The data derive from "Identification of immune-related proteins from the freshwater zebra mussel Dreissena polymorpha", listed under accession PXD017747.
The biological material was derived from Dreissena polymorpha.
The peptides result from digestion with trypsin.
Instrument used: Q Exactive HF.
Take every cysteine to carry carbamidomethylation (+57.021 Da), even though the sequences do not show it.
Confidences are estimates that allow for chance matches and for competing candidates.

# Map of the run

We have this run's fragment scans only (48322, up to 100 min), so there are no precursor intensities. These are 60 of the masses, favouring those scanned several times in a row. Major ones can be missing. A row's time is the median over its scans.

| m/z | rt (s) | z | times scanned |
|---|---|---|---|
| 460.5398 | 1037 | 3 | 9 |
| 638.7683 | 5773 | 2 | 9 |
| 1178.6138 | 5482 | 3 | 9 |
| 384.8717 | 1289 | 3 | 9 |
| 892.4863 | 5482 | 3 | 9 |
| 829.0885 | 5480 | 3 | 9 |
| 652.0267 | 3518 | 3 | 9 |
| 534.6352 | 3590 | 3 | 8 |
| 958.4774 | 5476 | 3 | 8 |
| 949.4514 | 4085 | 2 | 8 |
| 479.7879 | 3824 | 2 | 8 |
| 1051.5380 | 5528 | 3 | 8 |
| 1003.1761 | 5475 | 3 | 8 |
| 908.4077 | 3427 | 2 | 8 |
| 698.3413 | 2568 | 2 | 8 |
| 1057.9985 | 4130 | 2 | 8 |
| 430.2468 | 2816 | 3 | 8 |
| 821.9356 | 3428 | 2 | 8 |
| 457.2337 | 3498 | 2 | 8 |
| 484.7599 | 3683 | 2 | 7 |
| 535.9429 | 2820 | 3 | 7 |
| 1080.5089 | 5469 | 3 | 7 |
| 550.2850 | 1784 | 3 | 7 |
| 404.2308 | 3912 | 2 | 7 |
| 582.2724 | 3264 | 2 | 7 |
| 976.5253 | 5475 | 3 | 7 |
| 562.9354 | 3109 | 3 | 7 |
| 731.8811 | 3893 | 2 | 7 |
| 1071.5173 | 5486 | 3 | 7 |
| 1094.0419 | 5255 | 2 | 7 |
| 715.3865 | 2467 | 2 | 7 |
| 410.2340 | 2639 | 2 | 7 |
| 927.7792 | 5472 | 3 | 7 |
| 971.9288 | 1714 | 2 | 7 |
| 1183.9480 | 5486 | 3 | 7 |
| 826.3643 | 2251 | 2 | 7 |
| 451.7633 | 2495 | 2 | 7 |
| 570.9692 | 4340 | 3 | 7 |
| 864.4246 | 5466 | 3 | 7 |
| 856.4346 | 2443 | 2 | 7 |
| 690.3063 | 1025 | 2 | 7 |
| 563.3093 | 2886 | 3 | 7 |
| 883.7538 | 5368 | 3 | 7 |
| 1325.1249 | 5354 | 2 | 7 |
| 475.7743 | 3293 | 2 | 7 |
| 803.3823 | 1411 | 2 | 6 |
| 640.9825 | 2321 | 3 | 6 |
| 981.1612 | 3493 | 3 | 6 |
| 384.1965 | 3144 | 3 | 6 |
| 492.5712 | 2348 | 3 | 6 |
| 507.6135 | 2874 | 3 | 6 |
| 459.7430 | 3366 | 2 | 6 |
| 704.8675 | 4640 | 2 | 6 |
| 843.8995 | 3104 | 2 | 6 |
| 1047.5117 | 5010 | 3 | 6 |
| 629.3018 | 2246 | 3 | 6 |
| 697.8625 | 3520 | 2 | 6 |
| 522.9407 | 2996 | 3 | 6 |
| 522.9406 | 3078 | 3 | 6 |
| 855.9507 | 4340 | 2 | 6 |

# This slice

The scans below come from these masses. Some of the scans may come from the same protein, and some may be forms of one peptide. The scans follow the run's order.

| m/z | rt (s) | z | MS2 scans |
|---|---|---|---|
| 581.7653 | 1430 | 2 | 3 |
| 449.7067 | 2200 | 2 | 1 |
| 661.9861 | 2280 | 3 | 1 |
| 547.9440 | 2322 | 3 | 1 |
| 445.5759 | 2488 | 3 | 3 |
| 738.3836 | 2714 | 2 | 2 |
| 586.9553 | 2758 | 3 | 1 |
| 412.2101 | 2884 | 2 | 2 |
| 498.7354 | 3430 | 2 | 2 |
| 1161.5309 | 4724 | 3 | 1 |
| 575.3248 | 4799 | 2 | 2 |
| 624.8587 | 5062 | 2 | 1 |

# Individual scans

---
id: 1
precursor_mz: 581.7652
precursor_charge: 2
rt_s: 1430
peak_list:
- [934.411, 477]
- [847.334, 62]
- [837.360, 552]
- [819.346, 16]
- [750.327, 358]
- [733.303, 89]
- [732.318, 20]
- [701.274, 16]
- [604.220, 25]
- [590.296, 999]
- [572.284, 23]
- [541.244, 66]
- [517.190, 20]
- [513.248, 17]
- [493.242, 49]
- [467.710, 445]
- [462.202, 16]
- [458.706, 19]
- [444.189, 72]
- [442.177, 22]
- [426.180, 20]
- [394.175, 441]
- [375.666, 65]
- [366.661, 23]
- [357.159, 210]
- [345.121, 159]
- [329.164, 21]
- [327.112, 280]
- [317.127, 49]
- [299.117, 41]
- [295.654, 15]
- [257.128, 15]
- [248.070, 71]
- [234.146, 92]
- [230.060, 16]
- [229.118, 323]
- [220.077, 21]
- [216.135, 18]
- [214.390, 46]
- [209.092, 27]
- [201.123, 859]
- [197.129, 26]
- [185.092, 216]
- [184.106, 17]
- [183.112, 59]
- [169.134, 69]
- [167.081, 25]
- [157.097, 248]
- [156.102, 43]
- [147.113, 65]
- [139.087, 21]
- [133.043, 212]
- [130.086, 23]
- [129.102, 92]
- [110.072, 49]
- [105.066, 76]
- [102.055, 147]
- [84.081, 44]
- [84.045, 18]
Ion assignments: 84.045 = imm E-H2O; 84.081 = imm K-NH3; 102.055 = imm E; 129.102 = y1-H2O; 130.086 = y1-NH3; 133.043 = imm C(cam); 147.113 = y1; 157.097 = int PS-CO; 167.081 = int PS-H2O; 169.134 = int PV-CO; 185.092 = int PS; 197.129 = int PV; 201.123 = a2; 216.135 = y2-H2O; 220.077 = int SC-CO; 229.118 = b2; 230.060 = int SC-H2O; 234.146 = y2; 248.070 = int SC; 295.654 = y5 2+; 327.112 = int PSC-H2O; 345.121 = int PSC; 357.159 = int CPV; 366.661 = y6-H2O 2+; 375.666 = y6 2+; 394.175 = y3; 442.177 = int PSCP; 444.189 = int SCPV; 458.706 = y8-H2O 2+; 467.710 = y8 2+; 493.242 = y4; 517.190 = int CPVC; 541.244 = int PSCPV; 572.284 = y5-H2O; 590.296 = y5; 701.274 = int PSCPVC; 732.318 = y6-H2O; 733.303 = y6-NH3; 750.327 = y6; 819.346 = y7-H2O; 837.360 = y7; 934.411 = y8
Ranked matches: {"VEPSCPVCSK": 0.99}
Source protein: C1q domain-containing protein (DPMN_192709, A0A9D4BFD0)

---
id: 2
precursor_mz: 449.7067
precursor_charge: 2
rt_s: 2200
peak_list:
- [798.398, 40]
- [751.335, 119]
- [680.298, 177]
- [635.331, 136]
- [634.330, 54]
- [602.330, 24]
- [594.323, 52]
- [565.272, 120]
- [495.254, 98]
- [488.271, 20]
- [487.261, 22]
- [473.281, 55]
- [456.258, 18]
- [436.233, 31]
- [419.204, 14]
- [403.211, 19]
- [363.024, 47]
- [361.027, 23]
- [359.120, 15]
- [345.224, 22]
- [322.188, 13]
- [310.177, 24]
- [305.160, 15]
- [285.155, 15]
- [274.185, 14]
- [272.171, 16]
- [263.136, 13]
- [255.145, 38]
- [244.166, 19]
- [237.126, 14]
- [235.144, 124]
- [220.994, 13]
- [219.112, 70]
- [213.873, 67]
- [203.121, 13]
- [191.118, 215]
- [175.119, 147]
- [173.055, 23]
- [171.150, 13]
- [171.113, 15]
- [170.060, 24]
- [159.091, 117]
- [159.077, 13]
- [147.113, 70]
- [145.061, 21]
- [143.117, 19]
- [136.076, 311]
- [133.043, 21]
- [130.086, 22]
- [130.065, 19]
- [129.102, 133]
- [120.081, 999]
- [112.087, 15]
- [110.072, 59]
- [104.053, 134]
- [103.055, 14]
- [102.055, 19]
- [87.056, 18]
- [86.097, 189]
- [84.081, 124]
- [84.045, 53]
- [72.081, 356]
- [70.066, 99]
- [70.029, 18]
Ion assignments: 84.045 = imm E-H2O; 87.056 = imm N; 102.055 = imm E; 112.087 = imm R-NH3; 120.081 = imm F; 175.119 = y1; 191.118 = a2; 219.112 = b2; 305.160 = y2-NH3; 322.188 = y2; 359.120 = int DEN; 419.204 = y3-NH3; 436.233 = y3; 565.272 = y4; 680.298 = y5; 751.335 = y6
Ranked matches: {"FADENFR": 0.99}
Source protein: Peptidyl-prolyl cis-trans isomerase (DPMN_174278, A0A9D4E601)

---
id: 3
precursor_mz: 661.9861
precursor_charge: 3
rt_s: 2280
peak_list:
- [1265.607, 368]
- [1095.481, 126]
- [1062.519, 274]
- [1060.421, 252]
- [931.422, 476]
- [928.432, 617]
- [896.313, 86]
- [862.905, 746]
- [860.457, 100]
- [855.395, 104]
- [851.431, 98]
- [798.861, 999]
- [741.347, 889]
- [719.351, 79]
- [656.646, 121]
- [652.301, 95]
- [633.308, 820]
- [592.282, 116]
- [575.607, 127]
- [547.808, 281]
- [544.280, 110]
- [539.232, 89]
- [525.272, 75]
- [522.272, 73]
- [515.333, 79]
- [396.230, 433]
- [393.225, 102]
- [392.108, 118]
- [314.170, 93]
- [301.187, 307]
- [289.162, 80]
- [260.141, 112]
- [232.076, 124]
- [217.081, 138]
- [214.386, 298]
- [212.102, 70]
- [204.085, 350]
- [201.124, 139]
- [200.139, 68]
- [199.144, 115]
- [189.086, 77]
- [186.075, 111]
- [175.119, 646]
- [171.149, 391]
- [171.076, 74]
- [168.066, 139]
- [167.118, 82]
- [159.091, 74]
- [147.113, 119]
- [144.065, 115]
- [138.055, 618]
Ion assignments: -
Ranked matches: none found

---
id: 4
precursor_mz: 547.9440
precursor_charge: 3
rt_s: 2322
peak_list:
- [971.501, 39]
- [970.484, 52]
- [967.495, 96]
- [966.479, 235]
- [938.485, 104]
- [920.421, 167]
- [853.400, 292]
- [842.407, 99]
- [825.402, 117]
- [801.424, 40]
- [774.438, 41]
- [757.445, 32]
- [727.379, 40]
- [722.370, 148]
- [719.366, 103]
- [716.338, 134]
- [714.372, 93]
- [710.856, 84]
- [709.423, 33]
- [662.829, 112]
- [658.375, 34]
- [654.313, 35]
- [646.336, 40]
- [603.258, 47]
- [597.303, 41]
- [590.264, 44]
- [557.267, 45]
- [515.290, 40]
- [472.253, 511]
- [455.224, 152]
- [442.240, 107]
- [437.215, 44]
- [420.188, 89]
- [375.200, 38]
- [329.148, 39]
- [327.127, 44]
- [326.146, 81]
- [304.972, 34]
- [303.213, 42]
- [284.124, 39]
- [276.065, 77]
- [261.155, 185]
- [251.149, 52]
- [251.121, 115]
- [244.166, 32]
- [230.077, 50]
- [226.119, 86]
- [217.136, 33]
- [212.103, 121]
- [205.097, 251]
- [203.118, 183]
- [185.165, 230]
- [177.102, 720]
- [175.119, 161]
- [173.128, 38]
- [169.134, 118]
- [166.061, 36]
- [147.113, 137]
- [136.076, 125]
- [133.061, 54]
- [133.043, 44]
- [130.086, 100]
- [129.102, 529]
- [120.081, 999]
Ion assignments: 120.081 = imm F; 129.102 = y1-H2O; 130.086 = y1-NH3; 147.113 = y1; 177.102 = a2; 205.097 = b2; 212.103 = int PN; 251.149 = int IH; 261.155 = y2; 326.146 = int PNN; 375.200 = y3; 455.224 = y4-NH3; 472.253 = y4; 597.303 = y10 2+; 654.313 = y11-NH3 2+; 662.829 = y11 2+; 710.856 = y12-NH3 2+; 719.366 = y12 2+; 920.421 = b8
Ranked matches: {"GFLMAERDIHPNNK": 0.99}
Source protein: Uncharacterized protein (DPMN_066041, A0A9D4BUP2)

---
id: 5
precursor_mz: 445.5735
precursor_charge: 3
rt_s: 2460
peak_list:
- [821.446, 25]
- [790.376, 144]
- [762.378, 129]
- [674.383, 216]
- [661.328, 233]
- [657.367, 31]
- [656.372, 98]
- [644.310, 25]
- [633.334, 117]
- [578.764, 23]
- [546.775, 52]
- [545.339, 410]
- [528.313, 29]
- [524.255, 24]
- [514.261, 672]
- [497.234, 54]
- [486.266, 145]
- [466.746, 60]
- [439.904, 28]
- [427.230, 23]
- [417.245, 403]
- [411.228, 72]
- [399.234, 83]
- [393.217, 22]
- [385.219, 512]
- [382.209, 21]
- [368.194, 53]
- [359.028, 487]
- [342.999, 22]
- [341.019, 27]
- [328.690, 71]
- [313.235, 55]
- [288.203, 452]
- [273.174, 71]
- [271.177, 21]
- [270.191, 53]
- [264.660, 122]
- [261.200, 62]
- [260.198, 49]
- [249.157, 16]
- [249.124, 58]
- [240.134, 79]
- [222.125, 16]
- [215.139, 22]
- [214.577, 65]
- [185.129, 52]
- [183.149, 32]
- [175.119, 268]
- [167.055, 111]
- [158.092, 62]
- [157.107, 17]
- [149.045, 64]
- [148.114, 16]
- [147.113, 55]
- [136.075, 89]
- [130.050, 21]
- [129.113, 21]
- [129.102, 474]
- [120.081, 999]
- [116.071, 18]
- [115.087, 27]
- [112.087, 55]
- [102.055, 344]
Ion assignments: 102.055 = imm E; 112.087 = imm R-NH3; 120.081 = imm F; 129.113 = a1; 157.107 = y1-H2O; 158.092 = y1-NH3; 175.119 = y1; 249.124 = b4-NH3 2+; 264.660 = y4-NH3 2+; 270.191 = b2; 271.177 = y2-NH3; 273.174 = y4 2+; 288.203 = y2; 328.690 = y5-H2O 2+; 368.194 = b3-NH3; 385.219 = b3; 399.234 = y3-H2O; 411.228 = y6 2+; 417.245 = y3; 466.746 = y7-H2O 2+; 486.266 = a4; 497.234 = b4-NH3; 514.261 = b4; 524.255 = b8 2+; 528.313 = y4-NH3; 545.339 = y4; 633.334 = a5; 656.372 = y5-H2O; 661.328 = b5; 674.383 = y5; 762.378 = a6; 790.376 = b6; 821.446 = y6
Ranked matches: {"RLDEFEKELR": 0.99}
Source protein: Uncharacterized protein (DPMN_066041, A0A9D4BUP2)

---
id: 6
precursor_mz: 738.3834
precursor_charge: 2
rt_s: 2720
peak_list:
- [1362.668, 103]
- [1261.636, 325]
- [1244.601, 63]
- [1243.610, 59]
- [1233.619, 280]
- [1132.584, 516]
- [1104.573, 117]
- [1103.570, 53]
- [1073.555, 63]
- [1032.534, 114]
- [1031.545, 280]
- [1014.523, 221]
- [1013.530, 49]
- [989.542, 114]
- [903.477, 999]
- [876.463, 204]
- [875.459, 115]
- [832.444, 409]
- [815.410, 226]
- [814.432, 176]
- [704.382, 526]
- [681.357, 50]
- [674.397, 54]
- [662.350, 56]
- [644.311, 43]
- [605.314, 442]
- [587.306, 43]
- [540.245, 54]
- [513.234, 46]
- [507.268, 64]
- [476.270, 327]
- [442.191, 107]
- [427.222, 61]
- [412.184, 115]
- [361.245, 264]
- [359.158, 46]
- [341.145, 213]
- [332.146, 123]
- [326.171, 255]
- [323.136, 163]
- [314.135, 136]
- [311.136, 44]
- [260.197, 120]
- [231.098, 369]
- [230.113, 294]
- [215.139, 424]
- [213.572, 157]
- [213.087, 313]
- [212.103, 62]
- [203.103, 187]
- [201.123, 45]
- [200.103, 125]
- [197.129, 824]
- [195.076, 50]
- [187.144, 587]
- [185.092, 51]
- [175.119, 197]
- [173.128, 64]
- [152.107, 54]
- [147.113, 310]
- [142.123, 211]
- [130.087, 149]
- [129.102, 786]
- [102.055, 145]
Ion assignments: 102.055 = imm E; 129.102 = y1-H2O; 130.087 = y1-NH3; 147.113 = y1; 187.144 = a2; 197.129 = b2-H2O; 200.103 = int QA; 203.103 = int TE-CO; 212.103 = int TQ-H2O; 213.087 = int TE-H2O; 215.139 = b2; 230.113 = int TQ; 231.098 = int TE; 260.197 = y2; 314.135 = int TET-H2O; 326.171 = b3-H2O; 332.146 = int TET; 341.145 = int ETQ-H2O; 359.158 = int ETQ; 361.245 = y3; 427.222 = b4-H2O; 476.270 = y4; 507.268 = y9-H2O 2+; 587.306 = y5-H2O; 605.314 = y5; 704.382 = y6; 814.432 = y7-H2O; 815.410 = y7-NH3; 832.444 = y7; 903.477 = y8; 1013.530 = y9-H2O; 1031.545 = y9; 1132.584 = y10; 1243.610 = y11-H2O; 1244.601 = y11-NH3; 1261.636 = y11; 1362.668 = y12
Ranked matches: {"ITETQAQVEDTLK": 0.99}
Source protein: C1q domain-containing protein (DPMN_192709, A0A9D4BFD0)

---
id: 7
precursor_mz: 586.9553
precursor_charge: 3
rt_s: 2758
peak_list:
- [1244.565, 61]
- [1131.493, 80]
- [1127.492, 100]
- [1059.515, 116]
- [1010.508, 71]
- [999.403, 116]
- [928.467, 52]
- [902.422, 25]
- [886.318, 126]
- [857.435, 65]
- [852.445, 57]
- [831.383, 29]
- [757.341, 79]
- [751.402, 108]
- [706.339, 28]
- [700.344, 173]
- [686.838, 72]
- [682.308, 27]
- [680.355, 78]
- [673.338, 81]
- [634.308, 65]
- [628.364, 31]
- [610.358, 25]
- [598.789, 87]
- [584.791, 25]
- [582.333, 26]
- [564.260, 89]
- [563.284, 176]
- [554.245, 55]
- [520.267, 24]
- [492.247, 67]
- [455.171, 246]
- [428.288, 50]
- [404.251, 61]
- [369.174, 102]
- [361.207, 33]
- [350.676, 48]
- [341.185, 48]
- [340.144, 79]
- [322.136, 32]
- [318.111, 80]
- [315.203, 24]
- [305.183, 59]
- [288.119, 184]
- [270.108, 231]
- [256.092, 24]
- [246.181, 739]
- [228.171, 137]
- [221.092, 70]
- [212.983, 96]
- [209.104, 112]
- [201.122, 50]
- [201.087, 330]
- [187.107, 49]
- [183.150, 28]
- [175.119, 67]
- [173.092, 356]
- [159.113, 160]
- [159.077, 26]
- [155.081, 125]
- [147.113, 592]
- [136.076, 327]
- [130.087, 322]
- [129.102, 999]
Ion assignments: 129.102 = y1-H2O; 130.087 = y1-NH3; 147.113 = y1; 159.113 = int SV-CO; 173.092 = a2; 187.107 = int SV; 201.087 = b2; 209.104 = int HA; 228.171 = y2-H2O; 246.181 = y2; 270.108 = b3-H2O; 288.119 = b3; 315.203 = int SVK; 318.111 = int DAM; 340.144 = int AMH; 350.676 = y6 2+; 361.207 = y3; 369.174 = b4-H2O; 428.288 = int SVKI; 455.171 = int DAMH; 492.247 = y4; 563.284 = y5; 598.789 = b11 2+; 610.358 = b6-H2O; 628.364 = b6; 634.308 = b12 2+; 686.838 = y12 2+; 700.344 = y6; 757.341 = b14 2+; 831.383 = y7; 857.435 = b8; 902.422 = y8; 928.467 = b9; 1059.515 = b10; 1131.493 = y10; 1244.565 = y11
Ranked matches: {"AESVKINDAMHAMDVK": 0.99}
Source protein: C1q domain-containing protein (DPMN_192709, A0A9D4BFD0)

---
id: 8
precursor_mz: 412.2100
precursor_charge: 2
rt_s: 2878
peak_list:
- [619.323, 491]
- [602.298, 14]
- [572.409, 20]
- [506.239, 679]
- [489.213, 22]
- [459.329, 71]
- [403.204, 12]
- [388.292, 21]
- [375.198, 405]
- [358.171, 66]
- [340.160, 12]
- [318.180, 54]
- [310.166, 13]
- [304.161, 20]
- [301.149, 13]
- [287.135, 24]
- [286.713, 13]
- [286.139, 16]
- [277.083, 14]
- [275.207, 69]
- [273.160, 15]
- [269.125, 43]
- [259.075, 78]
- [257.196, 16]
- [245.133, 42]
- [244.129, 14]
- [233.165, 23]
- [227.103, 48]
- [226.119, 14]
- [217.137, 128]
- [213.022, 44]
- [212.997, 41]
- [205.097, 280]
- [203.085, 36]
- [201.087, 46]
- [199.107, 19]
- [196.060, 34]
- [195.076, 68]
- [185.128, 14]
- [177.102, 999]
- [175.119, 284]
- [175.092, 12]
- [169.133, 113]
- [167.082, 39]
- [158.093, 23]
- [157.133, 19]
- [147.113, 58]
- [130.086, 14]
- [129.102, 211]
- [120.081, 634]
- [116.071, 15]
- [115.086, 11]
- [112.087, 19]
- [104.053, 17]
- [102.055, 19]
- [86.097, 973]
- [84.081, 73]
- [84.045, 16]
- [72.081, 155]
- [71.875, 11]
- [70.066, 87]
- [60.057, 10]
Ion assignments: 84.045 = imm E-H2O; 86.097 = imm L/I; 102.055 = imm E; 104.053 = imm M; 112.087 = imm R-NH3; 120.081 = imm F; 158.093 = y1-NH3; 175.119 = y1; 177.102 = a2; 201.087 = int AE; 203.085 = int MA; 205.097 = b2; 217.137 = int LM-CO; 245.133 = int LM; 287.135 = y2-NH3; 304.161 = y2; 310.166 = y5 2+; 318.180 = b3; 358.171 = y3-NH3; 375.198 = y3; 403.204 = parent-H2O 2+; 489.213 = y4-NH3; 506.239 = y4; 602.298 = y5-NH3; 619.323 = y5
Ranked matches: {"GFLMAER": 0.95}
Source protein: Uncharacterized protein (DPMN_066041, A0A9D4BUP2)

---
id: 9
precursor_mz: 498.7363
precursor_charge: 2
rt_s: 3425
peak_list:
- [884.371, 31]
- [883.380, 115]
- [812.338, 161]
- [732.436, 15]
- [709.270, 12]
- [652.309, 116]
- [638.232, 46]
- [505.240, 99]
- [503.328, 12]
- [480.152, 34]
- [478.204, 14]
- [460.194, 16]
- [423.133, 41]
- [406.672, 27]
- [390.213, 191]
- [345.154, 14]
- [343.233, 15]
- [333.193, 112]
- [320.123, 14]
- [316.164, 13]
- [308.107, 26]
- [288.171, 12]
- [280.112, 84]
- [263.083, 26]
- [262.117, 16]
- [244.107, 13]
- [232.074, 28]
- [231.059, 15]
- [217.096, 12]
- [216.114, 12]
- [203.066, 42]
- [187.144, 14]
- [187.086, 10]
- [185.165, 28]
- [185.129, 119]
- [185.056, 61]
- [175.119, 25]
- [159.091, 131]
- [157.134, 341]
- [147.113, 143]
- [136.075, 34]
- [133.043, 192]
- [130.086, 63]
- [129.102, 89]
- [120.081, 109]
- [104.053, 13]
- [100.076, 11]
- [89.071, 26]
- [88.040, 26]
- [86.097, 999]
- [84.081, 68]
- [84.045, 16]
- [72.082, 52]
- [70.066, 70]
Ion assignments: 84.081 = imm K-NH3; 86.097 = imm L/I; 88.040 = imm D; 120.081 = imm F; 129.102 = y1-H2O; 130.086 = y1-NH3; 133.043 = imm C(cam); 147.113 = y1; 157.134 = a2; 159.091 = imm W; 185.129 = b2; 216.114 = int GW-CO; 232.074 = int AC; 244.107 = int GW; 280.112 = int CF-CO; 308.107 = int CF; 316.164 = y2-NH3; 320.123 = int FDG; 333.193 = y2; 390.213 = y3; 406.672 = y6 2+; 423.133 = int CFD; 480.152 = int CFDG; 505.240 = y4; 652.309 = y5; 812.338 = y6; 883.380 = y7
Ranked matches: {"LACFDGWK": 0.99}
Source protein: Uncharacterized protein (DPMN_066041, A0A9D4BUP2)

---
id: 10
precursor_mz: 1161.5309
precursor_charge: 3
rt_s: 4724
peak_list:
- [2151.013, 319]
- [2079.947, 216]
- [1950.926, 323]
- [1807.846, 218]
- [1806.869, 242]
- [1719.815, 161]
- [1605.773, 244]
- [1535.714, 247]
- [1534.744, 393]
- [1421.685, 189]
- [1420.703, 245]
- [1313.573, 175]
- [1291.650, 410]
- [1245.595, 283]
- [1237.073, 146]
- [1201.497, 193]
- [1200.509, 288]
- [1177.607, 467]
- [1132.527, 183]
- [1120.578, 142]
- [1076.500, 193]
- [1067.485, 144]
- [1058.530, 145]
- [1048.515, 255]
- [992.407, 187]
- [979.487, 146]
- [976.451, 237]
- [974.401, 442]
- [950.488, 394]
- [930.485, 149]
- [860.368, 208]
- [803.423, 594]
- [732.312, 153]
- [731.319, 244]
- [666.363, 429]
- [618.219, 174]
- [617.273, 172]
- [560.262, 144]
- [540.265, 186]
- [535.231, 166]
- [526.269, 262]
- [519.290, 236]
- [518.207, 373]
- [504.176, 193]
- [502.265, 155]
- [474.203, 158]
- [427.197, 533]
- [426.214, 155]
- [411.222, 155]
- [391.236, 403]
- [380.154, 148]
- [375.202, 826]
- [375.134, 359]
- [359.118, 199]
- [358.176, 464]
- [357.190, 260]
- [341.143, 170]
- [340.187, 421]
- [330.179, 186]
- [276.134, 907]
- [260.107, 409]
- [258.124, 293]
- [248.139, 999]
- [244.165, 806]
Ion assignments: 244.165 = y2; 248.139 = a2; 258.124 = b2-H2O; 260.107 = int VC; 276.134 = b2; 340.187 = int PEI; 341.143 = int ENP; 357.190 = b3-H2O; 358.176 = b3-NH3; 359.118 = int DEN; 375.134 = int CVD; 375.202 = b3; 391.236 = y3; 411.222 = int PEIA; 474.203 = int VCVD; 502.265 = y4-NH3; 504.176 = int CVDE; 518.207 = b4-NH3; 519.290 = y4; 535.231 = b4; 540.265 = int PEIAE; 560.262 = int FHFQ; 617.273 = b5-NH3; 666.363 = y5; 731.319 = b6-H2O; 732.312 = b6-NH3; 803.423 = y6; 860.368 = b7-H2O; 950.488 = y7; 974.401 = b8-H2O; 976.451 = y18 2+; 992.407 = b8; 1067.485 = y20-H2O 2+; 1076.500 = y20 2+; 1120.578 = y9; 1177.607 = y10; 1200.509 = b10-H2O; 1201.497 = b10-NH3; 1237.073 = y23-H2O 2+; 1313.573 = b11-H2O; 1421.685 = y12; 1535.714 = y13; 1807.846 = y16
Ranked matches: {"QFVCVDENPEIAEGSSNANEDGGLFHFQFPK": 0.99}
Source protein: Uncharacterized protein (DPMN_066041, A0A9D4BUP2)

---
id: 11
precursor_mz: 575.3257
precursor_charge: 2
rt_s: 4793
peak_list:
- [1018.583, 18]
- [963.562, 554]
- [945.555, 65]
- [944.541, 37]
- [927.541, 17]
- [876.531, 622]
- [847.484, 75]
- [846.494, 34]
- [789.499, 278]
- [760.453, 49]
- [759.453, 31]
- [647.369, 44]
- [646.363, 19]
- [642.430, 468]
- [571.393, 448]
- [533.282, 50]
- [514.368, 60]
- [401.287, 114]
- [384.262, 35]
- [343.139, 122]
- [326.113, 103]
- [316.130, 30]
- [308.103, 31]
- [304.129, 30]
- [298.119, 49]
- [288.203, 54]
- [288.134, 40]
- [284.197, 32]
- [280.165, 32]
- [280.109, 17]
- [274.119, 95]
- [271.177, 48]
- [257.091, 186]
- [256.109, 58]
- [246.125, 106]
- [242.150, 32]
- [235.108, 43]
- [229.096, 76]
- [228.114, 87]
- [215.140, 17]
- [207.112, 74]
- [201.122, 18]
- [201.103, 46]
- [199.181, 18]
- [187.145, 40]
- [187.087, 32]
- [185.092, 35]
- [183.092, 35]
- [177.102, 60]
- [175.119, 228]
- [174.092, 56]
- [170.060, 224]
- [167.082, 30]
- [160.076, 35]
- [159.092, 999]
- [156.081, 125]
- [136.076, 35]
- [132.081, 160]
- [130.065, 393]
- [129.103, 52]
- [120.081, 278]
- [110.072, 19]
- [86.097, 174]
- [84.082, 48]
Ion assignments: 86.097 = imm L/I; 120.081 = imm F; 159.092 = imm W; 175.119 = y1; 207.112 = int SF-CO; 235.108 = int SF; 242.150 = int AGL; 246.125 = a2; 256.109 = b2-H2O; 271.177 = y2-NH3; 274.119 = b2; 284.197 = int GLL; 288.203 = y2; 343.139 = b3-H2O; 384.262 = y3-NH3; 401.287 = y3; 514.368 = y4; 571.393 = y5; 642.430 = y6; 789.499 = y7; 876.531 = y8; 945.555 = y9-H2O; 963.562 = y9
Ranked matches: {"WSSFAGLLIR": 0.99}
Source protein: C1q domain-containing protein (DPMN_192709, A0A9D4BFD0)

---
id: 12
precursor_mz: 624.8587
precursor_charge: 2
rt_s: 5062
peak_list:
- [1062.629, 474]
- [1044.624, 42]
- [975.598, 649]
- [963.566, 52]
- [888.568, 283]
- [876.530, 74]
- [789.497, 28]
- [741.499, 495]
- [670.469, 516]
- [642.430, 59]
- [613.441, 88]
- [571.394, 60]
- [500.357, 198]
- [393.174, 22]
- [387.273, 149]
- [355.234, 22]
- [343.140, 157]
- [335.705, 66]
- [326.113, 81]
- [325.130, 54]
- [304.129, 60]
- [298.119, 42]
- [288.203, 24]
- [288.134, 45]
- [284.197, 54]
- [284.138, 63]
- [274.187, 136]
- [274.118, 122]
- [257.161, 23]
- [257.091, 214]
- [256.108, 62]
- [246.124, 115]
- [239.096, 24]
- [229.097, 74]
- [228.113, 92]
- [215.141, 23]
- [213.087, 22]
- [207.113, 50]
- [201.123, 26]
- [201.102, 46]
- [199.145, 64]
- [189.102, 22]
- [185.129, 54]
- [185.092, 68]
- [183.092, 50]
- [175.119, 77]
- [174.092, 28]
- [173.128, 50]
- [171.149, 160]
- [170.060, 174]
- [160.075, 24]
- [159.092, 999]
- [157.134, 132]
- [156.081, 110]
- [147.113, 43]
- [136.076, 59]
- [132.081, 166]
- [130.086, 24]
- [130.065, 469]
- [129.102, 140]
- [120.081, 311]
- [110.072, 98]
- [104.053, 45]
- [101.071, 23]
Relative to scan 11, the neutral mass is about 99.07 Da heavier. Recurring here: scan 11's b2. Shifted by that mass: scan 11's y1 to 274.187 (y2 here), y2 to 387.273 (y3 here), y3 to 500.357 (y4 here), y4 to 613.441 (y5 here), y5 to 670.469 (y6 here).
Ion assignments: 120.081 = imm F; 159.092 = imm W; 246.124 = a2; 256.108 = b2-H2O; 257.161 = y2-NH3; 274.118 = b2; 274.187 = y2; 284.197 = int GLL; 343.140 = b3-H2O; 355.234 = int AGLL; 387.273 = y3; 500.357 = y4; 613.441 = y5; 670.469 = y6; 741.499 = y7; 888.568 = y8; 975.598 = y9; 1044.624 = y10-H2O; 1062.629 = y10
Ranked matches: {"WSSFAGLLIRV": 0.99}
Source protein: C1q domain-containing protein (DPMN_192709, A0A9D4BFD0)

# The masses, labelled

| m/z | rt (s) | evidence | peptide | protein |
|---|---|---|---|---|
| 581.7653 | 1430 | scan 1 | VEPSCPVCSK | C1q domain-containing protein (A0A9D4BFD0) |
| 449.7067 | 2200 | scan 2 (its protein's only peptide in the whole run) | FADENFR | Peptidyl-prolyl cis-trans isomerase (A0A9D4E601) (rests on one peptide) |
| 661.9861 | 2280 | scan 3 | no label | - |
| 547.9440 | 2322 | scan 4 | GFLMAERDIHPNNK | Uncharacterized protein (A0A9D4BUP2) |
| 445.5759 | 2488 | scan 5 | RLDEFEKELR | Uncharacterized protein (A0A9D4BUP2) |
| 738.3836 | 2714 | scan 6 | ITETQAQVEDTLK | C1q domain-containing protein (A0A9D4BFD0) |
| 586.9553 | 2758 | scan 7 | AESVKINDAMHAMDVK | C1q domain-containing protein (A0A9D4BFD0) |
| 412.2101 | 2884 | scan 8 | GFLMAER | Uncharacterized protein (A0A9D4BUP2) |
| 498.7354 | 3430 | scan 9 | LACFDGWK | Uncharacterized protein (A0A9D4BUP2) |
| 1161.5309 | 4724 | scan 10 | QFVCVDENPEIAEGSSNANEDGGLFHFQFPK | Uncharacterized protein (A0A9D4BUP2) |
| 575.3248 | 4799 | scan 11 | WSSFAGLLIR | C1q domain-containing protein (A0A9D4BFD0) |
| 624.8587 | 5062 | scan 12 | WSSFAGLLIRV | C1q domain-containing protein (A0A9D4BFD0) |

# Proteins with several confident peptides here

- Scans 1, 6, 7, 11 and 12: 5 peptides of C1q domain-containing protein (DPMN_192709, A0A9D4BFD0). These scans cover residues 20-29, 54-66, 70-85 and 275-285 of its 285 residues.
- Scans 4, 5, 8, 9 and 10: 5 peptides of Uncharacterized protein (DPMN_066041, A0A9D4BUP2). These scans cover residues 13-22, 154-161 and 166-210 of its 233 residues.